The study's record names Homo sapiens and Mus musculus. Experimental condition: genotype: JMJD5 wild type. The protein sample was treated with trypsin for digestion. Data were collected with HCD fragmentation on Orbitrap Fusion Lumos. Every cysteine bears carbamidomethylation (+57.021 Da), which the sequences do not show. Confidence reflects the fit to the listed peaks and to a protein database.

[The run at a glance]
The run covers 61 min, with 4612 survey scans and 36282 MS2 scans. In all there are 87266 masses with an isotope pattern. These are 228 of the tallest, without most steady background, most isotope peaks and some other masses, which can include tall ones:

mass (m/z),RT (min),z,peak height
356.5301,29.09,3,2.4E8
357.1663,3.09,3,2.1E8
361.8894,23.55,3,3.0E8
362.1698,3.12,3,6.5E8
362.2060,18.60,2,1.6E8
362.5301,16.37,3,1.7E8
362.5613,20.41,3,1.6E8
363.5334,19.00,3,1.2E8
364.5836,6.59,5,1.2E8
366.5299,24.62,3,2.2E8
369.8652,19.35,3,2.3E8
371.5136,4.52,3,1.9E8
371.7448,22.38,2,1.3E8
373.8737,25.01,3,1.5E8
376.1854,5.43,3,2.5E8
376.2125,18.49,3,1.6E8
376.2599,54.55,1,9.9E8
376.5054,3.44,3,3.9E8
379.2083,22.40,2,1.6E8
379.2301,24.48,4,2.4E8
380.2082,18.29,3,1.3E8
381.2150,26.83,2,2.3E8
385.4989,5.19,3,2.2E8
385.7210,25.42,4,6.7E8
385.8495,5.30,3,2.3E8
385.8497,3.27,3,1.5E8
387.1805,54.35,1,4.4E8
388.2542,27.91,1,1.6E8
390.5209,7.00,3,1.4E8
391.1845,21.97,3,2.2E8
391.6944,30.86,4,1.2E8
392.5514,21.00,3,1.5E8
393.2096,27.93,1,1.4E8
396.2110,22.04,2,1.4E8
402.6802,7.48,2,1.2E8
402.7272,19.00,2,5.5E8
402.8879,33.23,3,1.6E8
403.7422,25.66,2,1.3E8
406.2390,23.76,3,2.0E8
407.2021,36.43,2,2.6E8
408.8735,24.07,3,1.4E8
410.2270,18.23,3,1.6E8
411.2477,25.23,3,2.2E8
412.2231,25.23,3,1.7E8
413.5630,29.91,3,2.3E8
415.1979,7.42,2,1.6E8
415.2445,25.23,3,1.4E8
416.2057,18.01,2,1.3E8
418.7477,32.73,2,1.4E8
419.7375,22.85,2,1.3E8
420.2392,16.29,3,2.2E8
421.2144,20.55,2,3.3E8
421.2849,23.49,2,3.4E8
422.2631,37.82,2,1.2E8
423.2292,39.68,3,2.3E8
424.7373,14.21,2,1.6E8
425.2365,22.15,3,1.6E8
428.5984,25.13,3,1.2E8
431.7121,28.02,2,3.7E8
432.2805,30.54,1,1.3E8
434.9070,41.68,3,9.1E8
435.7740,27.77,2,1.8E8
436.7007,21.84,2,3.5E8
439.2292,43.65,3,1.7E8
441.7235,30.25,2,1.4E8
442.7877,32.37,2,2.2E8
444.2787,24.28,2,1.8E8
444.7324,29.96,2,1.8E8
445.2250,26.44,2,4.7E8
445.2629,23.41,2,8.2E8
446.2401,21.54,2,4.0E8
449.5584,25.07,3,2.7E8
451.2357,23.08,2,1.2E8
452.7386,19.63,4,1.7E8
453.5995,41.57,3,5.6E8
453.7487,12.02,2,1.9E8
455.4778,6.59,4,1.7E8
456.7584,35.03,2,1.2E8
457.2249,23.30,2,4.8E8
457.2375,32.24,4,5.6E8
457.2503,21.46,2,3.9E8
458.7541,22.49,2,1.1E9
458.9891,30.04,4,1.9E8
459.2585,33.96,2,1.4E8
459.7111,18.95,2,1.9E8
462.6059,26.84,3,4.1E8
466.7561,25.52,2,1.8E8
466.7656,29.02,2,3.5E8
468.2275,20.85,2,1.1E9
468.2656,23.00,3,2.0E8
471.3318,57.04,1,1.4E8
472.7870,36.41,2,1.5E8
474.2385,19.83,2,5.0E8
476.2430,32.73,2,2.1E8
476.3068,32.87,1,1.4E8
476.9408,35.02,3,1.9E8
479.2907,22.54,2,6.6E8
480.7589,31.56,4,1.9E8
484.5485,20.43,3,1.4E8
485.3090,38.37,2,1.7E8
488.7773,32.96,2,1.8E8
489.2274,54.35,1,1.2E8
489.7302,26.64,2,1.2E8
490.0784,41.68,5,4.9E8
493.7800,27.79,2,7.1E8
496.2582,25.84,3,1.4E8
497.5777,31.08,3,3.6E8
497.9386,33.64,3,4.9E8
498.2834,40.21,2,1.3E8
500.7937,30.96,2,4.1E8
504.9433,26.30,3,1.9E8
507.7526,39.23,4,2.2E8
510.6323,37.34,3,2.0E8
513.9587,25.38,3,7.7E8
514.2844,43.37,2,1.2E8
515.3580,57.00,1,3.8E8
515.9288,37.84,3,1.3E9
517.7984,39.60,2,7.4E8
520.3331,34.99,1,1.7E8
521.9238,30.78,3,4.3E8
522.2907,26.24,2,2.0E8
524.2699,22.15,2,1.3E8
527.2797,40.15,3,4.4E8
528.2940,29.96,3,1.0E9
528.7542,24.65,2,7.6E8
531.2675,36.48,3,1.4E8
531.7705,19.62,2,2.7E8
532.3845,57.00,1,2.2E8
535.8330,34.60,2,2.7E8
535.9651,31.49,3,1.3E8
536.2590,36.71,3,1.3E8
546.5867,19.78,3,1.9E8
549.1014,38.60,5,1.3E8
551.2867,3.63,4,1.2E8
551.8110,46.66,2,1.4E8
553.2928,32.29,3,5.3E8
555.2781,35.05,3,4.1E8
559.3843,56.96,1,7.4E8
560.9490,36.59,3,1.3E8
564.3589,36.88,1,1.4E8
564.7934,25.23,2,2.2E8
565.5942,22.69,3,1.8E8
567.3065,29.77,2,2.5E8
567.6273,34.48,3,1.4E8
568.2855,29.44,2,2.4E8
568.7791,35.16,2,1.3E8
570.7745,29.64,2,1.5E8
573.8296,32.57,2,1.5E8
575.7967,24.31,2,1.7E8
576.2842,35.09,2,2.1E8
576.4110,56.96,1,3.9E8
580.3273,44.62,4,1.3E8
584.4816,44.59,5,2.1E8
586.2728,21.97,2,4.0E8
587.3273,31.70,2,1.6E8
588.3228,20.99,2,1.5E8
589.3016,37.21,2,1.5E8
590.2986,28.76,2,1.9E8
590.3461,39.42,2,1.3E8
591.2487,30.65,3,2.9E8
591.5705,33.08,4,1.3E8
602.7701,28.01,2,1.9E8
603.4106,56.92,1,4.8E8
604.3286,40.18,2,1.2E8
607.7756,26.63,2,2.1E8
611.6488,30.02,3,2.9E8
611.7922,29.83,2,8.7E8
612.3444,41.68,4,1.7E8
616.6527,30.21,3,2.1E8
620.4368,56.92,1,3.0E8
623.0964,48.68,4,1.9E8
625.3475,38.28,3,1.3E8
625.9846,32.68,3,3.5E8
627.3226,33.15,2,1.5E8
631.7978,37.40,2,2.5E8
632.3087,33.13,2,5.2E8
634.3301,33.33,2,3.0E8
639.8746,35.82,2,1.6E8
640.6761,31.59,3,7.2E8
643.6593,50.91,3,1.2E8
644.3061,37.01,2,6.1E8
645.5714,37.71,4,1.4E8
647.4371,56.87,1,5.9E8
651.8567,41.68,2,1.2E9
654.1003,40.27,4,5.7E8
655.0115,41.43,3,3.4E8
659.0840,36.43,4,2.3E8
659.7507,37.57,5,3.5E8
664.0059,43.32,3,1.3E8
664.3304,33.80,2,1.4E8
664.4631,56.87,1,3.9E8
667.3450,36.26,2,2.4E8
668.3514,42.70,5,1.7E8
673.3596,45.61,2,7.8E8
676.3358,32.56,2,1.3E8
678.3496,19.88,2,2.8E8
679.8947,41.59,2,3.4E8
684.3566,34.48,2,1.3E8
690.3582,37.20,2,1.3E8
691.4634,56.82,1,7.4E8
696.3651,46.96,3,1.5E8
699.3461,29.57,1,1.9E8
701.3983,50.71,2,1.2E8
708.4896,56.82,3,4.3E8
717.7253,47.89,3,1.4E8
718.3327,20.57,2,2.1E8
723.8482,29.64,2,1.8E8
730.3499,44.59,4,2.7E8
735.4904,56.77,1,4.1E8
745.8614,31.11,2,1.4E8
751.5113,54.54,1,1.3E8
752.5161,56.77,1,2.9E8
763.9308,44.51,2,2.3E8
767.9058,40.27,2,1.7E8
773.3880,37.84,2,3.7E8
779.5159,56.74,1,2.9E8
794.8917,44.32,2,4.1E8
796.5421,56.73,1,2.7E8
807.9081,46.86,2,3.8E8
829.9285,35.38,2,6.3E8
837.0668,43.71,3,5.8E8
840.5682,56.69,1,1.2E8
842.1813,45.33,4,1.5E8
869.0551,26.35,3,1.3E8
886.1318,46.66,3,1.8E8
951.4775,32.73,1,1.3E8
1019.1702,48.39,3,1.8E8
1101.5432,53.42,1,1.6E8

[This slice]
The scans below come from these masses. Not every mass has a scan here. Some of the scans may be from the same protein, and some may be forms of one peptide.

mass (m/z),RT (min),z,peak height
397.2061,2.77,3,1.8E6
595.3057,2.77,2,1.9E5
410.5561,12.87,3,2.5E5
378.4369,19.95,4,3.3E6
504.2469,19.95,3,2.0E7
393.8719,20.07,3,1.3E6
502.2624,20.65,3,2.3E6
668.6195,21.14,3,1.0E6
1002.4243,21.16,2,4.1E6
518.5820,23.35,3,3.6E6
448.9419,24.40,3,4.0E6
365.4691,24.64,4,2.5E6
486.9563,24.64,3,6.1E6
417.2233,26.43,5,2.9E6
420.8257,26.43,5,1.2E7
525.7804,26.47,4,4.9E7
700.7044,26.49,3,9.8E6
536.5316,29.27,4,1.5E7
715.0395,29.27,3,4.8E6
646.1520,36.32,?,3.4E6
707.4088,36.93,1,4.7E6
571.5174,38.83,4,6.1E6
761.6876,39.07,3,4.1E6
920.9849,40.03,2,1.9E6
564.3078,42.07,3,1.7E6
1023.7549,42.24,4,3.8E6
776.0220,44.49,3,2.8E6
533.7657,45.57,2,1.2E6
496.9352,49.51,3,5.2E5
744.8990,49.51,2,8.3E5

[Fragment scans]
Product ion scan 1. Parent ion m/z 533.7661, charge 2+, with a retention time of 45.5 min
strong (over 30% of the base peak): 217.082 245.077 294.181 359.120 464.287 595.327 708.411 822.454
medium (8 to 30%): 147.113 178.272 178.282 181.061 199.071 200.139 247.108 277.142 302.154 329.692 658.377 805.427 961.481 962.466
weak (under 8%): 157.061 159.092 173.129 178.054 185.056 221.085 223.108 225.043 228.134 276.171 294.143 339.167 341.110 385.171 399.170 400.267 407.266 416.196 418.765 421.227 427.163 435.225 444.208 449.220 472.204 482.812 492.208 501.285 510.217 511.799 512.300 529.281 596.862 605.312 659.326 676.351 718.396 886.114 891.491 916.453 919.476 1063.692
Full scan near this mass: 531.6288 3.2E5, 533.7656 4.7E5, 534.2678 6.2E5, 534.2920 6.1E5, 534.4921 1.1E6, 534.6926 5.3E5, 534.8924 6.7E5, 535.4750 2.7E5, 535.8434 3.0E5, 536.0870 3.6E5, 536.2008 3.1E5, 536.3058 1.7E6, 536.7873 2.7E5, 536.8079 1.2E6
Best match: DENIMGLFK, confident
From: Coiled-coil domain-containing protein 66 (CCDC66, A2RUB6)
Peaks accounted for: y1 +K = 147.113, y2 +F = 294.181, y3 +L = 407.266, y4 +G = 464.287, y5 +M = 595.327, y6 +I = 708.411, y7 +N = 822.454, b2 +DE = 245.077, b3 +N = 359.120, b4 +I = 472.204, y2-H2O = 276.171, y7-NH3 = 805.427, b3-H2O = 341.110, a2 = 217.082, a4 = 444.208, int. NI-CO = 200.139, int. NI = 228.134, int. IMG = 302.154, int. NIMG = 416.196, int. MGLF = 449.220

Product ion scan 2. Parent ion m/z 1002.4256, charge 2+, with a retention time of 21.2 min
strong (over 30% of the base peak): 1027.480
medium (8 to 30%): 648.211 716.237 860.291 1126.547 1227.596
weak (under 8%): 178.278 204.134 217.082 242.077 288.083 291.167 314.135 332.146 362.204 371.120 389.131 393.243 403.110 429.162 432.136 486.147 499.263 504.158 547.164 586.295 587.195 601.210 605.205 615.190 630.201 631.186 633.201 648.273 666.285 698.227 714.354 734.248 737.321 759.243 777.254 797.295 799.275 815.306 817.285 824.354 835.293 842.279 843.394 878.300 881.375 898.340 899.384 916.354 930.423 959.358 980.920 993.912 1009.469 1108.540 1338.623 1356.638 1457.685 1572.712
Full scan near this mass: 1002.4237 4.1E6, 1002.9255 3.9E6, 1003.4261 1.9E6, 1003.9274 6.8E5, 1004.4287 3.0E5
Best match: [Carbamyl]-TDGDDTETVPSEQSHASGK, probable
From: Ribosome quality control complex subunit TCF25 (TCF25, Q9BQ70)
Peaks accounted for: y2 +GK = 204.134, y3 +S = 291.167, y4 +A = 362.204, y5 +H = 499.263, y6 +S = 586.295, y7 +Q = 714.354, y8 +E = 843.394, y9 +S = 930.423, y10 +P = 1027.480, y11 +V = 1126.547, y12 +T = 1227.596, y13 +E = 1356.638, y14 +T = 1457.685, y15 +D = 1572.712, b4 = 432.136, b5 +D = 547.164, b6 +T = 648.211, b7 +E = 777.254, b8 +T = 878.300, y10-H2O = 1009.469, y11-H2O = 1108.540, y13-H2O = 1338.623, b2-H2O = 242.077, b6-H2O = 630.201, b7-H2O = 759.243, b8-H2O = 860.291, b9-H2O = 959.358, prec-NH3++ = 993.912, int. DT = 217.082, int. DGD = 288.083, int. PSE = 314.135, int. TET = 332.146, int. GDDT = 389.131, int. DGDD = 403.110, int. PSEQSH = 666.285

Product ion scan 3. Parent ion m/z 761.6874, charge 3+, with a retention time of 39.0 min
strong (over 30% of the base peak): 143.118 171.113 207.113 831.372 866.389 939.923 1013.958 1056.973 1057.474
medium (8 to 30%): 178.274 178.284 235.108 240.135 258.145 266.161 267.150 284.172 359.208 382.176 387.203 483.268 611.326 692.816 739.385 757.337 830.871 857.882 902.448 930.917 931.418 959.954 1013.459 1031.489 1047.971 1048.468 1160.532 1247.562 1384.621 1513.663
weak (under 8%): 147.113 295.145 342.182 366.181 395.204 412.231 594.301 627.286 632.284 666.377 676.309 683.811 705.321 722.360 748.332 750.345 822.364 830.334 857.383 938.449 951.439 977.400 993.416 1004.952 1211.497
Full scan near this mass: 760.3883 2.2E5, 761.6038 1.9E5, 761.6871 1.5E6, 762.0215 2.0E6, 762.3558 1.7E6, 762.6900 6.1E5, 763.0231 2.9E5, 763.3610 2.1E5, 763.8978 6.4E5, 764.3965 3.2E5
Best match: GLSFFAFEHSEEYQQAQHK, confident
From: Ribosome quality control complex subunit TCF25 (TCF25, Q9BQ70)
Peaks accounted for: y1 +K = 147.113, y2 +H = 284.172, y3 +Q = 412.231, y4 +A = 483.268, y5 +Q = 611.326, y6 +Q = 739.385, y7 +Y = 902.448, y8 +E = 1031.489, y9 +E = 1160.532, y10 +S = 1247.562, y11 +H = 1384.621, y11++ = 692.816, y12 +E = 1513.663, y12++ = 757.337, y13++ +F = 830.871, y14++ +A = 866.389, y15++ +F = 939.923, y16++ +F = 1013.459, y17++ +S = 1056.973, b2 +GL = 171.113, b3 +S = 258.145, y2-H2O = 266.161, y3-NH3 = 395.204, y5-NH3 = 594.301, y6-NH3 = 722.360, y11-H2O++ = 683.811, y12-H2O++ = 748.332, y13-NH3++ = 822.364, y14-H2O++ = 857.383, y14-NH3++ = 857.882, y15-H2O++ = 930.917, y15-NH3++ = 931.418, y16-NH3++ = 1004.952, y17-H2O++ = 1047.971, y17-NH3++ = 1048.468, b3-H2O = 240.135, b4-H2O = 387.203, a2 = 143.118, int. SF-CO = 207.113, int. SF = 235.108, int. FF-CO = 267.150, int. FF = 295.145, int. FFA = 366.181, int. SFF = 382.176, y13++ 13C = 831.372, y16++ 13C = 1013.958, y17++ 13C = 1057.474

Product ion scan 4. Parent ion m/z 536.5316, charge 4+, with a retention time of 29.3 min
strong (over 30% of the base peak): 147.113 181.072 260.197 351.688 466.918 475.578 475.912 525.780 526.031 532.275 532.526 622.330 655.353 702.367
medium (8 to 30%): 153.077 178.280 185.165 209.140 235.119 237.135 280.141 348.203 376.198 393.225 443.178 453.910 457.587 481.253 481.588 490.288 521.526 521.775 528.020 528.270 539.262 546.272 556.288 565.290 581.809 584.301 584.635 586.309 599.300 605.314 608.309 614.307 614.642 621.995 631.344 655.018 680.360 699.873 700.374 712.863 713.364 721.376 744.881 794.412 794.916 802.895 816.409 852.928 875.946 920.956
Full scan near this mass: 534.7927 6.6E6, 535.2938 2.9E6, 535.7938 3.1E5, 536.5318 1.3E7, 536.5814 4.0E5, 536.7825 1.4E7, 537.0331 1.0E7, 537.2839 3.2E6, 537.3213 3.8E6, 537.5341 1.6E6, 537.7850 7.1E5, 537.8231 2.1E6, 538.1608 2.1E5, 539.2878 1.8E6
Best match: [Carbamyl]-HVLYVEHRHLNPDTELK, probable
From: Ribosome quality control complex subunit TCF25 (TCF25, Q9BQ70)
Peaks accounted for: y1 +K = 147.113, y2 +L = 260.197, y4 +TE = 490.288, y5 +D = 605.314, y6 +P = 702.367, y6++ = 351.688, y7 +N = 816.409, y11++ = 680.360, y11+++ = 453.910, y12++ +E = 744.881, y13++ +V = 794.412, y14++ +Y = 875.946, y14+++ = 584.301, y15+++ +L = 621.995, y16+++ +V = 655.018, b1 +[Carbamyl]-H = 181.072, b2 +V = 280.141, b3 +L = 393.225, b4 +Y = 556.288, b5 +V = 655.353, b11++ = 721.376, b11+++ = 481.253, y4-NH3++ = 237.135, b9-NH3++ = 599.300, b11-NH3++ = 712.863, a1 = 153.077, prec-NH3++++ = 532.275, int. PDTE = 443.178, b11+++ 13C = 481.588, prec-NH3++++ 13C = 532.526, y14+++ 13C = 584.635, y15+++ 13C = 622.330, b11-NH3++ 13C = 713.364, y13++ 13C = 794.916

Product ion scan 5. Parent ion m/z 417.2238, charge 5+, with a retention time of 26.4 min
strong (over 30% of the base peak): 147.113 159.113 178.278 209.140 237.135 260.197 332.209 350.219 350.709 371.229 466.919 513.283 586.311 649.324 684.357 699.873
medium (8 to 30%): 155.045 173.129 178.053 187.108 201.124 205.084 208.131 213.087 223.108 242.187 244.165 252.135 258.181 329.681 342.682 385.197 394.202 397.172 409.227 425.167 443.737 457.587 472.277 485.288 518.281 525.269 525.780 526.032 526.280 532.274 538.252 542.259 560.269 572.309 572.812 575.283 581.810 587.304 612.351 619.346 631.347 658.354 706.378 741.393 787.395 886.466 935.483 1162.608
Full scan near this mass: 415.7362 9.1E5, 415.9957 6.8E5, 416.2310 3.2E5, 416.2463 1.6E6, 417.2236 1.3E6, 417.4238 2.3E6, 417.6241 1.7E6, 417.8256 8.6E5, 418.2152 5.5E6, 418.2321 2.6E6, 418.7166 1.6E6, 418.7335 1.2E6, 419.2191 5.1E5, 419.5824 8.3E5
Best match: HVLYVEHRHLNPDTE[Dehydrated]LK, possible; or HVLYVEHRHLNPDT[Dehydrated]ELK, possible; or HVLYVEHRHLNPD[Dehydrated]TELK, unlikely
From: Ribosome quality control complex subunit TCF25 (TCF25, Q9BQ70)
Peaks accounted for (best match): y1 +K = 147.113, y2 +L = 260.197, y3 +E[Dehydrated] = 371.229, y4 +T = 472.277, y5 +D = 587.304, y6 +P = 684.357, y6++ = 342.682, b2 +HV = 237.135, b3 +L = 350.219, b4 +Y = 513.283, b5 +V = 612.351, b6 +E = 741.393, b9++ +HRH = 586.311, b11++ +LN = 699.873, b11+++ = 466.919, y2-H2O = 242.187, b3-H2O = 332.209, a2 = 209.140, a4 = 485.288, int. PD = 213.087, int. PDTE[Dehydrated] = 425.167, int. PDTE[Dehydrated]L = 538.252, int. EHRH = 560.269

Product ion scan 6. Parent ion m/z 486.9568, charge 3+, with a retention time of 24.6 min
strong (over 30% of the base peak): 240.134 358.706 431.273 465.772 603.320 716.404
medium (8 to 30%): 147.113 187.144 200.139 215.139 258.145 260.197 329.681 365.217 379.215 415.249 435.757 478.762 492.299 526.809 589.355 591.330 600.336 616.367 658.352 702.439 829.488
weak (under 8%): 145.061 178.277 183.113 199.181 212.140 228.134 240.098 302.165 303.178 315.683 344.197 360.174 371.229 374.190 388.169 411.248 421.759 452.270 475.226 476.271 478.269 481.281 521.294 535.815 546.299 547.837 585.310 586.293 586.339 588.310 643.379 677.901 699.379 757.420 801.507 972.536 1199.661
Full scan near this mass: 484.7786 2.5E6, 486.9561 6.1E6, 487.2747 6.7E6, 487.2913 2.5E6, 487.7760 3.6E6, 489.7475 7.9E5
Best match: NIHRHVILSEIK, confident
From: Ribosome quality control complex subunit TCF25 (TCF25, Q9BQ70)
Peaks accounted for: y1 +K = 147.113, y2 +I = 260.197, y4 +SE = 476.271, y5 +L = 589.355, y6 +I = 702.439, y7 +V = 801.507, y9++ +RH = 547.837, y10++ +H = 616.367, y10+++ = 411.248, b2 +NI = 228.134, b4 +HR = 521.294, b5 +H = 658.352, b5++ = 329.681, b6 +V = 757.420, b6++ = 379.215, b7++ +I = 435.757, b8++ +L = 492.299, b9++ +S = 535.815, b10 +E = 1199.661, b10++ = 600.336, y3-H2O = 371.229, b9-H2O++ = 526.809, b10-H2O++ = 591.330, a2 = 200.139, prec-NH3+++ = 481.281

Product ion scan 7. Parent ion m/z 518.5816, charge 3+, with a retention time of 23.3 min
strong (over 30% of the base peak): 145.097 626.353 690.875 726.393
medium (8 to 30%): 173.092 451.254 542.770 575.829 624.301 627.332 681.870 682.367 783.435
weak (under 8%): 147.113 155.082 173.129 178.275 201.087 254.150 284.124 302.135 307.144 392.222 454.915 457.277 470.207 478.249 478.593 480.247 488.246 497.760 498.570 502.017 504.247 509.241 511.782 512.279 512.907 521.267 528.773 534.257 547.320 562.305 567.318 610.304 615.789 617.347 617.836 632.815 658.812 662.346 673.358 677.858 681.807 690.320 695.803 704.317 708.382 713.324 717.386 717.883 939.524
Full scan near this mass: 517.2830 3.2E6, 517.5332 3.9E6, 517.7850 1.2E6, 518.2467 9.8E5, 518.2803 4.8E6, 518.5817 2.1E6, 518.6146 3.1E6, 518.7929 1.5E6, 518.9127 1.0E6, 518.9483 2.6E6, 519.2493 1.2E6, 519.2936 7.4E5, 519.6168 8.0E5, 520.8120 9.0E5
Best match: [Carbamyl]-RGCPRTALEYCK, unlikely
From: Ribosome quality control complex subunit TCF25 (TCF25, Q9BQ70), if the peptide is right
Peaks accounted for: y1 +K = 147.113, y2 +C = 307.144, y3 +Y = 470.207, b8++ = 478.249, b9++ +E = 542.770, b10++ +Y = 624.301, b11++ +C = 704.317, b9-NH3++ = 534.257, b10-NH3++ = 615.789, b11-NH3++ = 695.803, prec-NH3+++ = 512.907

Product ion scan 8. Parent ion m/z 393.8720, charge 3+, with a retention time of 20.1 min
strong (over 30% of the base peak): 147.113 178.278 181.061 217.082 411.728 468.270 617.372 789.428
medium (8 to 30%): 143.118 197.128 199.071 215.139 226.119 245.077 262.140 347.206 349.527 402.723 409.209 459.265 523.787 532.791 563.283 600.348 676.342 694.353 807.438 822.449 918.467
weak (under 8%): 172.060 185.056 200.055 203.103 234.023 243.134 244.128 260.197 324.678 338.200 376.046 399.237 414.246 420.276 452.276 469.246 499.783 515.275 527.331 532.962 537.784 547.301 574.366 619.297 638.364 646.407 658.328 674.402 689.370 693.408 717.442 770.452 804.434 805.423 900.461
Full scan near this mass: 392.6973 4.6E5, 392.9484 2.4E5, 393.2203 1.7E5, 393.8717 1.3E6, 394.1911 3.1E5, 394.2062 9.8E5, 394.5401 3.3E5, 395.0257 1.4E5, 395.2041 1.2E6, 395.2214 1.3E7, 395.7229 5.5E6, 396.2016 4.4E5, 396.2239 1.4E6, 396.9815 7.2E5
Best match: DEIERKFDK, confident
From: U4/U6 small nuclear ribonucleoprotein Prp31 (PRPF31, Q8WWY3)
Peaks accounted for: y1 +K = 147.113, y2 +D = 262.140, y3 +F = 409.209, y5 +RK = 693.408, y5++ = 347.206, y6 +E = 822.449, y6++ = 411.728, y7++ +I = 468.270, y8++ +E = 532.791, b2 +DE = 245.077, b7 = 918.467, y2-H2O = 244.128, y5-H2O++ = 338.200, y6-H2O = 804.434, y6-NH3 = 805.423, y6-H2O++ = 402.723, y7-H2O++ = 459.265, y8-H2O++ = 523.787, b7-H2O = 900.461, a2 = 217.082, int. EI-CO = 215.139, int. EI = 243.134, int. IER = 399.237, int. ERK = 414.246, int. IERK = 527.331, int. RKFD = 547.301

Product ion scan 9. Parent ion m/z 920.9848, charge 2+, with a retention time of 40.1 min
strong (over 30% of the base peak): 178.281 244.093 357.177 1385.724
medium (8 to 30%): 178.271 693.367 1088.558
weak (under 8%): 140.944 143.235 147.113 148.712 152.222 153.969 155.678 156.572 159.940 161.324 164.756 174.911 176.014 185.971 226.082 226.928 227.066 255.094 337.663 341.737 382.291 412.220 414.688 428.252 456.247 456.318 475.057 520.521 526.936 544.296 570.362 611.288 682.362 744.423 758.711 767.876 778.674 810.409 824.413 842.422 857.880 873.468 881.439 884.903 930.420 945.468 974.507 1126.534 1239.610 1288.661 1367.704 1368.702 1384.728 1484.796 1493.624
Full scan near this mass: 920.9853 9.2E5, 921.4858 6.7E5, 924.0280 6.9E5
Best match: DQIVPSLNTESSNPVLK, confident
From: Unconventional myosin-IXa (MYO9A, B2RTY4)
Peaks accounted for: y1 +K = 147.113, y4 +PVL = 456.318, y5 +N = 570.362, y7 +SS = 744.423, y8 +E = 873.468, y9 +T = 974.507, y10 +N = 1088.558, y13 +PSL = 1385.724, y13++ = 693.367, y14 +V = 1484.796, b2 +DQ = 244.093, b3 +I = 357.177, b4 +V = 456.247, y13-H2O = 1367.704, y13-NH3 = 1368.702, b2-H2O = 226.082, b2-NH3 = 227.066, a4 = 428.252, int. PSLN = 412.220

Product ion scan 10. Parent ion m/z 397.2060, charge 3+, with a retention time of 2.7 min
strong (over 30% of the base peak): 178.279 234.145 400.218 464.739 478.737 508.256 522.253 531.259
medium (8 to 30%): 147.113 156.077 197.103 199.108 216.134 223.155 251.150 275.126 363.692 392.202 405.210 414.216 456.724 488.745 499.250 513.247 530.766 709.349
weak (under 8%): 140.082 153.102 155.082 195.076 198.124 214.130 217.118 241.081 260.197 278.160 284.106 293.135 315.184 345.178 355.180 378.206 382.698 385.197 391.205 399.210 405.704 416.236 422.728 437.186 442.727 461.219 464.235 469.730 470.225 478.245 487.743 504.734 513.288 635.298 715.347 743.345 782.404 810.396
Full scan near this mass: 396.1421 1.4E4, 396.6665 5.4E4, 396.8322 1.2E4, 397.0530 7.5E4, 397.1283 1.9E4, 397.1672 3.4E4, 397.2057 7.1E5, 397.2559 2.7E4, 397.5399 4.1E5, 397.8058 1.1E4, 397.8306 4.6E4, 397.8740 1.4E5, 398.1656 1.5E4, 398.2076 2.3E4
Best match: GRGQRGNTESK, confident
From: Ribosome quality control complex subunit TCF25 (TCF25, Q9BQ70)
Peaks accounted for: y1 +K = 147.113, y2 +S = 234.145, y4 +TE = 464.235, y6 +GN = 635.298, y9++ +GQR = 488.745, b2 +GR = 214.130, b4 +GQ = 399.210, b5++ +R = 278.160, b7++ +GN = 363.692, b8++ +T = 414.216, b9++ +E = 478.737, b10++ +S = 522.253, y2-H2O = 216.134, y2-NH3 = 217.118, y3-H2O = 345.178, b2-NH3 = 197.103, b7-NH3 = 709.349, b7-NH3++ = 355.180, b8-NH3 = 810.396, b8-H2O++ = 405.210, b8-NH3++ = 405.704, b9-H2O++ = 469.730, b9-NH3++ = 470.225, b10-H2O++ = 513.247, prec-H2O+++ = 391.205

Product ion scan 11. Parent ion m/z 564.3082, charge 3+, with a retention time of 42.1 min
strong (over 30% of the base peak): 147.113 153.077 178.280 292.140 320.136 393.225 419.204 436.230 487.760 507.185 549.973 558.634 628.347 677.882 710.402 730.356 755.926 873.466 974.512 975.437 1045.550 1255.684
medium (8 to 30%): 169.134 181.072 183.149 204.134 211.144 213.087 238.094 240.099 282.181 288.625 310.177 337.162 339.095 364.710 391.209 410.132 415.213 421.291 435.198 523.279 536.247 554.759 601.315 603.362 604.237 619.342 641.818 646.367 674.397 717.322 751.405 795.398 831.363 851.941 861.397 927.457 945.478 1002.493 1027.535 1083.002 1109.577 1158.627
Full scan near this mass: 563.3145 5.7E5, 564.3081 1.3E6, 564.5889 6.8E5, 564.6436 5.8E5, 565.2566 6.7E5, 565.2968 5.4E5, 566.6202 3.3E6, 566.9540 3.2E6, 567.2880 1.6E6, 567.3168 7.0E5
Best match: [Carbamyl]-HGVVPLATYMRIYK, probable
From: Large ribosomal subunit protein eL21 (RPL21, P46778)
Peaks accounted for: y1 +K = 147.113, y2 +Y = 310.177, y5 +MRI = 710.402, y6 +Y = 873.466, y7 +T = 974.512, y7++ = 487.760, y8 +A = 1045.550, y8++ = 523.279, y9 +L = 1158.627, y10 +P = 1255.684, y10++ = 628.347, y11++ +V = 677.882, y13++ +GV = 755.926, b1 +[Carbamyl]-H = 181.072, b2 +G = 238.094, b3 +V = 337.162, b4 +V = 436.230, b6 +PL = 646.367, y8-H2O = 1027.535, y10-H2O++ = 619.342, a1 = 153.077, prec-NH3+++ = 558.634, int. PL-CO = 183.149, int. PL = 211.144, int. PLA = 282.181

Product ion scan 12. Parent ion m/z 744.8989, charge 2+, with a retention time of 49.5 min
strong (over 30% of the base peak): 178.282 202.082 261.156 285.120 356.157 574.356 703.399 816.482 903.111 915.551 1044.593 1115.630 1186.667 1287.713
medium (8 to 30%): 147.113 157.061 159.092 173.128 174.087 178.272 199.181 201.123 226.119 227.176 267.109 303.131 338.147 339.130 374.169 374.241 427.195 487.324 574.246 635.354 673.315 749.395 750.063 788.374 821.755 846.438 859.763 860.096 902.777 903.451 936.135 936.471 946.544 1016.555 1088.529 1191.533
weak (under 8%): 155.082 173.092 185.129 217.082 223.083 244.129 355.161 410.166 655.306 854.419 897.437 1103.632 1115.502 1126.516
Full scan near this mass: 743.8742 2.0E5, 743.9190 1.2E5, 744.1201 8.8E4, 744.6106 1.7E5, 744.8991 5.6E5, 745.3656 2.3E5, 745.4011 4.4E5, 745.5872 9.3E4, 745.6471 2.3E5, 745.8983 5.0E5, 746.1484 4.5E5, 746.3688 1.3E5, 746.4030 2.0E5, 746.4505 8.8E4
Best match: NSTAAEVIESLINK, confident
From: Unconventional myosin-IXa (MYO9A, B2RTY4)
Peaks accounted for: y1 +K = 147.113, y2 +N = 261.156, y3 +I = 374.241, y4 +L = 487.324, y5 +S = 574.356, y6 +E = 703.399, y7 +I = 816.482, y8 +V = 915.551, y9 +E = 1044.593, y10 +A = 1115.630, y11 +A = 1186.667, y12 +T = 1287.713, b2 +NS = 202.082, b3 +T = 303.131, b4 +A = 374.169, b6 +AE = 574.246, b7 +V = 673.315, y2-NH3 = 244.129, y12-H2O++ = 635.354, b3-H2O = 285.120, b4-H2O = 356.157, b5-H2O = 427.195, b7-H2O = 655.306, b9-H2O = 897.437, a2 = 174.087, int. TA-H2O = 155.082, int. TA = 173.092, int. SL-CO = 173.128, int. LI-CO = 199.181, int. SL = 201.123, int. ES = 217.082, int. LI = 227.176

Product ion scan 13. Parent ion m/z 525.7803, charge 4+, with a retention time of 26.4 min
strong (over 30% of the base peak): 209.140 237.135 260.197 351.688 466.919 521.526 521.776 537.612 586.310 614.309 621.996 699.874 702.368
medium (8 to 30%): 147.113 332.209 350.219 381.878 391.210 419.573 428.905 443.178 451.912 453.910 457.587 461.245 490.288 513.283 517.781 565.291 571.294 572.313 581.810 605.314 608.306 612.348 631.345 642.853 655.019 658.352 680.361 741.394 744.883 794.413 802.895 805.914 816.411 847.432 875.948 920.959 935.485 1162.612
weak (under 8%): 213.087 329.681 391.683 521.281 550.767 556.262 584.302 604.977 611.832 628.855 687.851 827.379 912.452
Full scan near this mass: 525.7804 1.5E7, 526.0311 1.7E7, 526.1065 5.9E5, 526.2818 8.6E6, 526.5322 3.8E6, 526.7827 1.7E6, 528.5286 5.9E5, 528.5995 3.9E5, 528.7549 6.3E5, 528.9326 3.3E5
Compared with scan 4, this peptide measures about 43.01 Da lighter. Recurring here: that scan's y11++, y11+++, y12++, y13++, y14++, y14+++, y15+++ and y16+++. Shifted by that mass, divided by the ion's charge: that scan's b2 to 237.135, b3 to 350.219, b4 to 513.283, b5 to 612.348, b11++ to 699.874.
Best match: HVLYVEHRHLNPDTELK, confident
From: Ribosome quality control complex subunit TCF25 (TCF25, Q9BQ70)
Peaks accounted for: y1 +K = 147.113, y2 +L = 260.197, y4 +TE = 490.288, y5 +D = 605.314, y6 +P = 702.368, y6++ = 351.688, y7 +N = 816.411, y10++ +RHL = 611.832, y11++ +H = 680.361, y11+++ = 453.910, y12++ +E = 744.883, y13++ +V = 794.413, y14++ +Y = 875.948, y14+++ = 584.302, y15+++ +L = 621.996, y16+++ +V = 655.019, b2 +HV = 237.135, b3 +L = 350.219, b4 +Y = 513.283, b5 +V = 612.348, b6 +E = 741.394, b8++ +HR = 517.781, b9++ +H = 586.310, b9+++ = 391.210, b10++ +L = 642.853, b10+++ = 428.905, b11++ +N = 699.874, b11+++ = 466.919, b13++ +PD = 805.914, b13+++ = 537.612, b14+++ +T = 571.294, b15++ +E = 920.959, b15+++ = 614.309, b3-H2O = 332.209, b14-H2O++ = 847.432, a2 = 209.140, prec-H2O++++ = 521.281, prec-NH3++++ = 521.526, int. PD = 213.087, int. PDTE = 443.178, int. PDTEL = 556.262, prec-NH3++++ 13C = 521.776

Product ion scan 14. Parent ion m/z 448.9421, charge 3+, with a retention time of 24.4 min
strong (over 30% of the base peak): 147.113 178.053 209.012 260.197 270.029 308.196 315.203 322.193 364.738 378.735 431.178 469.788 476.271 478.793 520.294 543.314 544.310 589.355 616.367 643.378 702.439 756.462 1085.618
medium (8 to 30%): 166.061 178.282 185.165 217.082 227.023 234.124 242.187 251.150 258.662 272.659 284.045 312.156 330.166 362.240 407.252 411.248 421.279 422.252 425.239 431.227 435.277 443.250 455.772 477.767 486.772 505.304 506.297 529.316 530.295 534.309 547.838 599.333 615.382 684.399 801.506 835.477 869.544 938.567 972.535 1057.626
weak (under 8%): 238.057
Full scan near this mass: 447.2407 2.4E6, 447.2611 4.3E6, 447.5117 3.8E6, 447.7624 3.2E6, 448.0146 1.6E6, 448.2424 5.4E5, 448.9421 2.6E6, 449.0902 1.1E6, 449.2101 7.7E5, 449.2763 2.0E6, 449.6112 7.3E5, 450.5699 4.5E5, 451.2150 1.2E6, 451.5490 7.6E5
Against scan 6, this peptide measures about 114.04 Da lighter. Recurring here: that scan's y2, y4, y5, y6, y7, y9++, y10++ and y10+++. Moved by the same mass, divided by the ion's charge: scan 6's b4 to 407.252 (b3 here), b5 to 544.310 (b4 here), b5++ to 272.659 (b4++ here), b6 to 643.378 (b5 here), b6++ to 322.193 (b5++ here).
Best match: IHRHVILSEIK, confident
From: Ribosome quality control complex subunit TCF25 (TCF25, Q9BQ70)
Peaks accounted for: y1 +K = 147.113, y2 +I = 260.197, y4 +SE = 476.271, y5 +L = 589.355, y6 +I = 702.439, y7 +V = 801.506, y8 +H = 938.567, y8++ = 469.788, y9++ +R = 547.838, y10++ +H = 616.367, y10+++ = 411.248, b2 +IH = 251.150, b3 +R = 407.252, b4 +H = 544.310, b4++ = 272.659, b5 +V = 643.378, b5++ = 322.193, b6 +I = 756.462, b6++ = 378.735, b7 +L = 869.544, b7++ = 435.277, b8++ +S = 478.793, b9 +E = 1085.618, b9++ = 543.314, y2-H2O = 242.187, b9-H2O++ = 534.309, a5 = 615.382, a9 = 1057.626, int. SE = 217.082, int. LSE-H2O = 312.156, int. LSE = 330.166, int. HRH = 431.227, int. ILSE = 443.250, int. HRHV = 530.295

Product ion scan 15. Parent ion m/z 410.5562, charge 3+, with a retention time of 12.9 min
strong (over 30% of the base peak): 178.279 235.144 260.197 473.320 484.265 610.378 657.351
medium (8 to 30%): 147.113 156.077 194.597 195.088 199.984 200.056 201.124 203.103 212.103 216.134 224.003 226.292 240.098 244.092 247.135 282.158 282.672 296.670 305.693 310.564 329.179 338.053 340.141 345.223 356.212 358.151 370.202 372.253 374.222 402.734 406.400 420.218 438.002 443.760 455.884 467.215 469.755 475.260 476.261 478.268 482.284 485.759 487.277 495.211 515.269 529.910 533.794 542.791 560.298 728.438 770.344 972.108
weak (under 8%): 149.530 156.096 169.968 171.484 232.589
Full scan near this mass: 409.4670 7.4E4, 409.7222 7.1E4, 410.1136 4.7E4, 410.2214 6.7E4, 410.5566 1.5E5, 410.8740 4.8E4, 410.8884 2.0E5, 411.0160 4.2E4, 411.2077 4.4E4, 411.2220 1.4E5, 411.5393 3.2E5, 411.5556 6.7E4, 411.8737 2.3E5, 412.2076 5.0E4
Best match: YVYGHHGIRK, confident
From: Solute carrier family 25 member 16 (SLC25A16, P16260)
Peaks accounted for: y1 +K = 147.113, y4 +GIR = 473.320, y5 +H = 610.378, y5++ = 305.693, y6++ +H = 374.222, y7++ +G = 402.734, y8++ +Y = 484.265, y9++ +V = 533.794, a2 = 235.144, int. YGH = 358.151, int. YGHH = 495.211

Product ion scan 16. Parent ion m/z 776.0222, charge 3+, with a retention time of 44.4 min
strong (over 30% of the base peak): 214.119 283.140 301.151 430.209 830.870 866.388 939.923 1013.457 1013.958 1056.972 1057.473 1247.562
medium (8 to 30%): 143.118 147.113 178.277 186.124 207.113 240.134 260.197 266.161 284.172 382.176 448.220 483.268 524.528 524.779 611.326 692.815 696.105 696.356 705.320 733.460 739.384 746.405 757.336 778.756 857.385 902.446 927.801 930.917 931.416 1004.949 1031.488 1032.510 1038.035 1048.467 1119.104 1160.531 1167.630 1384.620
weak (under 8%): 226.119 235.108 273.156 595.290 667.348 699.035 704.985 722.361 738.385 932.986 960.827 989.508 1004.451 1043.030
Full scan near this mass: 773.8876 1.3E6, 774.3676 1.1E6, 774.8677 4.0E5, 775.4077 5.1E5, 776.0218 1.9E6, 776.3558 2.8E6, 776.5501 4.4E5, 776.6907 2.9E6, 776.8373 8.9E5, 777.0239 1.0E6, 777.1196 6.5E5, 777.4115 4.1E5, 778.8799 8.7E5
Compared with scan 3, the neutral mass is about 43.00 Da heavier. The peaks in common include scan 3's y11, y11++, y12++, y13++, y14++, y15++, y16++ and y17++. Shifted by that mass: scan 3's b2 to 214.119, b3 to 301.151.
Best match: [Carbamyl]-GLSFFAFEHSEEYQQAQHK, likely
From: Ribosome quality control complex subunit TCF25 (TCF25, Q9BQ70), if the peptide is right
Peaks accounted for: y1 +K = 147.113, y2 +H = 284.172, y4 +AQ = 483.268, y5 +Q = 611.326, y6 +Q = 739.384, y7 +Y = 902.446, y8 +E = 1031.488, y9 +E = 1160.531, y10 +S = 1247.562, y11 +H = 1384.620, y11++ = 692.815, y12++ +E = 757.336, y13++ +F = 830.870, y14++ +A = 866.388, y15++ +F = 939.923, y16++ +F = 1013.457, y17++ +S = 1056.972, y17+++ = 704.985, b2 +[Carbamyl]-GL = 214.119, b3 +S = 301.151, b4 +F = 448.220, b5 +F = 595.290, y2-H2O = 266.161, y6-NH3 = 722.361, y14-H2O++ = 857.385, y15-H2O++ = 930.917, y15-NH3++ = 931.416, y16-H2O++ = 1004.451, y16-NH3++ = 1004.949, y17-NH3++ = 1048.467, b3-H2O = 283.140, b4-H2O = 430.209, a2 = 186.124, a3 = 273.156, int. SF-CO = 207.113, int. SF = 235.108, int. SFF = 382.176, y17+++ 13C = 705.320, y16++ 13C = 1013.958, y17++ 13C = 1057.473

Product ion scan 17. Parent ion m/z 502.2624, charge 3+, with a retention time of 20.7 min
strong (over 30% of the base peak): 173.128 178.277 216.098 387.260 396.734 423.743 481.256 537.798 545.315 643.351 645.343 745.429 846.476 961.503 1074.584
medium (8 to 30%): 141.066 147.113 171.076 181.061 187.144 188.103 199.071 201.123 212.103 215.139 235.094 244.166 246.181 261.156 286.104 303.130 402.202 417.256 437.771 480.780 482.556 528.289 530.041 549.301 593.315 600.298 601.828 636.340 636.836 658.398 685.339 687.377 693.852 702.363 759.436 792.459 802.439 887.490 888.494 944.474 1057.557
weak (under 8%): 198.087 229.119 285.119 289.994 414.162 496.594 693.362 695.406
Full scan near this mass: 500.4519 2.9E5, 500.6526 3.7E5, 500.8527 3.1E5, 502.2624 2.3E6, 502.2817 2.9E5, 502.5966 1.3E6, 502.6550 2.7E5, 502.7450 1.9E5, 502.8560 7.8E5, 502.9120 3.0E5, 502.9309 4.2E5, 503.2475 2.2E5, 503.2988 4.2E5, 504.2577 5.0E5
Best match: TNSQLDTSIQRNK, confident
From: Unconventional myosin-IXa (MYO9A, B2RTY4)
Peaks accounted for: y1 +K = 147.113, y2 +N = 261.156, y3 +R = 417.256, y4 +Q = 545.315, y5 +I = 658.398, y6 +S = 745.429, y7 +T = 846.476, y7++ = 423.743, y8 +D = 961.503, y8++ = 481.256, y9 +L = 1074.584, y9++ = 537.798, y10++ +Q = 601.828, y11++ +S = 645.343, y12++ +N = 702.363, b2 +TN = 216.098, b3 +S = 303.130, y4-NH3 = 528.289, y8-NH3 = 944.474, y9-NH3 = 1057.557, y10-NH3++ = 593.315, y11-H2O++ = 636.340, y11-NH3++ = 636.836, y12-H2O++ = 693.362, y12-NH3++ = 693.852, b2-H2O = 198.087, b2-NH3 = 199.071, b3-H2O = 285.119, b3-NH3 = 286.104, b4-NH3 = 414.162, a2 = 188.103, int. SI-CO = 173.128, int. SI = 201.123, int. LD = 229.119

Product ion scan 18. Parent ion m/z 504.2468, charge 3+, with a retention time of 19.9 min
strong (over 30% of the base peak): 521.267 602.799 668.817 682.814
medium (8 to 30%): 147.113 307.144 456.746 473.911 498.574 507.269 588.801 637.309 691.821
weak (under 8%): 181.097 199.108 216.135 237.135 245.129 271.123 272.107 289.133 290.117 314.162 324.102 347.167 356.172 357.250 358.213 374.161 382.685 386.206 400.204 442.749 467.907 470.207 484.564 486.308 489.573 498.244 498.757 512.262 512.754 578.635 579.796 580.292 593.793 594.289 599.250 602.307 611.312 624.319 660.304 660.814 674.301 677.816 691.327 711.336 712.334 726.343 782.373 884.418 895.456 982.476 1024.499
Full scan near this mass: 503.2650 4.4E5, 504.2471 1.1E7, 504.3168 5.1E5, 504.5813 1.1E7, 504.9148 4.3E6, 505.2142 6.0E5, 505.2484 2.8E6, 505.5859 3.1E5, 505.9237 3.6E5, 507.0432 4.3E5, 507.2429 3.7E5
Best match: RGCPRTALEYCK, confident
From: Ribosome quality control complex subunit TCF25 (TCF25, Q9BQ70)
Peaks accounted for: y1 +K = 147.113, y2 +C = 307.144, y3 +Y = 470.207, y4 +E = 599.250, y5 +L = 712.334, y7 +TA = 884.418, y11++ = 677.816, b3 +RGC = 374.161, b5++ +PR = 314.162, b7++ +TA = 400.204, b8++ +L = 456.746, b9++ +E = 521.267, b10++ +Y = 602.799, b11++ +C = 682.814, y2-H2O = 289.133, y2-NH3 = 290.117, y11-H2O++ = 668.817, b6-NH3 = 711.336, b6-NH3++ = 356.172, b7-NH3 = 782.373, b8-NH3 = 895.456, b9-NH3 = 1024.499, b9-H2O++ = 512.262, b9-NH3++ = 512.754, b10-H2O++ = 593.793, b10-NH3++ = 594.289, b11-NH3++ = 674.301, prec-H2O+++ = 498.244, prec-NH3+++ = 498.574, int. YC = 324.102

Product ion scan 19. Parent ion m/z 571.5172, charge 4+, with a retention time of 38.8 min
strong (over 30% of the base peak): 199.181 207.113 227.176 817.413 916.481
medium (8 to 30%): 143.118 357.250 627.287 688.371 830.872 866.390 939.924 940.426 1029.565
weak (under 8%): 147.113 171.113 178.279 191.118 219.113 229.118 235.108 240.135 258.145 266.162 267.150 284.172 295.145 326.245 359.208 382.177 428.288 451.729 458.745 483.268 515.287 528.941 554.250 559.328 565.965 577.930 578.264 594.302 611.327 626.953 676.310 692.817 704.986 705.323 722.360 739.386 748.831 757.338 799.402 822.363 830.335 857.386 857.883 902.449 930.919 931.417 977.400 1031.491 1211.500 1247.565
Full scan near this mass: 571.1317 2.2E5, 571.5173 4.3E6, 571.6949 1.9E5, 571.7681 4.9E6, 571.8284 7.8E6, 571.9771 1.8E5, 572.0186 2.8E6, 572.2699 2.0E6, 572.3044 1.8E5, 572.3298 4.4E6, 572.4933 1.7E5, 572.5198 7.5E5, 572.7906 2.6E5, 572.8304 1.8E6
Same neutral mass as scan 3, at another charge and at about the same time. The peaks in common include scan 3's y7, y8, y10, y11++, y12++, y13++, y14++ and y15++.
Best match: GLSFFAFEHSEEYQQAQHK, confident
From: Ribosome quality control complex subunit TCF25 (TCF25, Q9BQ70)
Peaks accounted for: y1 +K = 147.113, y2 +H = 284.172, y4 +AQ = 483.268, y5 +Q = 611.327, y6 +Q = 739.386, y7 +Y = 902.449, y7++ = 451.729, y8 +E = 1031.491, y10 +SE = 1247.565, y11++ +H = 692.817, y12++ +E = 757.338, y13++ +F = 830.872, y13+++ = 554.250, y14++ +A = 866.390, y14+++ = 577.930, y15++ +F = 939.924, y15+++ = 626.953, y17+++ +SF = 704.986, b2 +GL = 171.113, b3 +S = 258.145, y2-H2O = 266.162, y5-NH3 = 594.302, y6-NH3 = 722.360, y12-NH3++ = 748.831, y13-NH3++ = 822.363, y14-H2O++ = 857.386, y14-NH3++ = 857.883, y15-H2O++ = 930.919, y15-NH3++ = 931.417, b3-H2O = 240.135, a2 = 143.118, int. SFF = 382.177, y14+++ 13C = 578.264, y15+++ 13C = 627.287, y17+++ 13C = 705.323, y15++ 13C = 940.426
Probable co-eluting peptide: ILVEEMAPLK, 2+, precursor 571.83. Ions: b2 = 227.176, b3 = 326.245, y3 = 357.250, y4 = 428.288, y5 = 559.328, y6 = 688.371, y7 = 817.413, y8 = 916.481, y9 = 1029.565

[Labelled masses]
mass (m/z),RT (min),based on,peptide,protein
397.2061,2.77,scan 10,GRGQRGNTESK,TCF25
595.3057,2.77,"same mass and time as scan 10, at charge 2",GRGQRGNTESK,TCF25
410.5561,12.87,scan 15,YVYGHHGIRK,SLC25A16
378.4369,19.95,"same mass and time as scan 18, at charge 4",RGCPRTALEYCK,TCF25
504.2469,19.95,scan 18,RGCPRTALEYCK,TCF25
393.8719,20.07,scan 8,DEIERKFDK,PRPF31
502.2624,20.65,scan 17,TNSQLDTSIQRNK,MYO9A
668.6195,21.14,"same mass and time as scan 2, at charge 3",[Carbamyl]-TDGDDTETVPSEQSHASGK,TCF25
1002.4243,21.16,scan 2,[Carbamyl]-TDGDDTETVPSEQSHASGK,TCF25
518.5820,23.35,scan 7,[Carbamyl]-RGCPRTALEYCK (only a guess),"TCF25, if the peptide is right"
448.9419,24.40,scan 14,IHRHVILSEIK,TCF25
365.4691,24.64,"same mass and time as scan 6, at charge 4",NIHRHVILSEIK,TCF25
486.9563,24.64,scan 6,NIHRHVILSEIK,TCF25
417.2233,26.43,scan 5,HVLYVEHRHLNPDTE[Dehydrated]LK (site uncertain),TCF25
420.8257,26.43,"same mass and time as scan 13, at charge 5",HVLYVEHRHLNPDTELK,TCF25
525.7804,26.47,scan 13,HVLYVEHRHLNPDTELK,TCF25
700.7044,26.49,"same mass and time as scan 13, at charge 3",HVLYVEHRHLNPDTELK,TCF25
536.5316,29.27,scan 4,[Carbamyl]-HVLYVEHRHLNPDTELK,TCF25
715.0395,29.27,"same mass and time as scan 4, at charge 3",[Carbamyl]-HVLYVEHRHLNPDTELK,TCF25
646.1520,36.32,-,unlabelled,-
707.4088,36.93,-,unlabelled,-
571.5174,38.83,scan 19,GLSFFAFEHSEEYQQAQHK,TCF25
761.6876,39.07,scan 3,GLSFFAFEHSEEYQQAQHK,TCF25
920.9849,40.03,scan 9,DQIVPSLNTESSNPVLK,MYO9A
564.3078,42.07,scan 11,[Carbamyl]-HGVVPLATYMRIYK,RPL21
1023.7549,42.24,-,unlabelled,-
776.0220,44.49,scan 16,[Carbamyl]-GLSFFAFEHSEEYQQAQHK (uncertain),"TCF25, if the peptide is right"
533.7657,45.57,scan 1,DENIMGLFK,CCDC66
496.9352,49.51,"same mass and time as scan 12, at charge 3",NSTAAEVIESLINK,MYO9A
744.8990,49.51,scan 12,NSTAAEVIESLINK,MYO9A

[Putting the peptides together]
- Scans 2, 3, 4, 5, 6, 10, 13, 14, 18 and 19: 7 peptides of Ribosome quality control complex subunit TCF25 (TCF25, Q9BQ70). These scans cover residues 95-124, 176-192, 244-262, 357-368 and 554-565 of its 676 residues. Scans 7 and 16 may belong here too.
- Scans 9, 12 and 17: 3 peptides of Unconventional myosin-IXa (MYO9A, B2RTY4). These scans cover residues 39-52, 1431-1443 and 1472-1488 of its 2548 residues.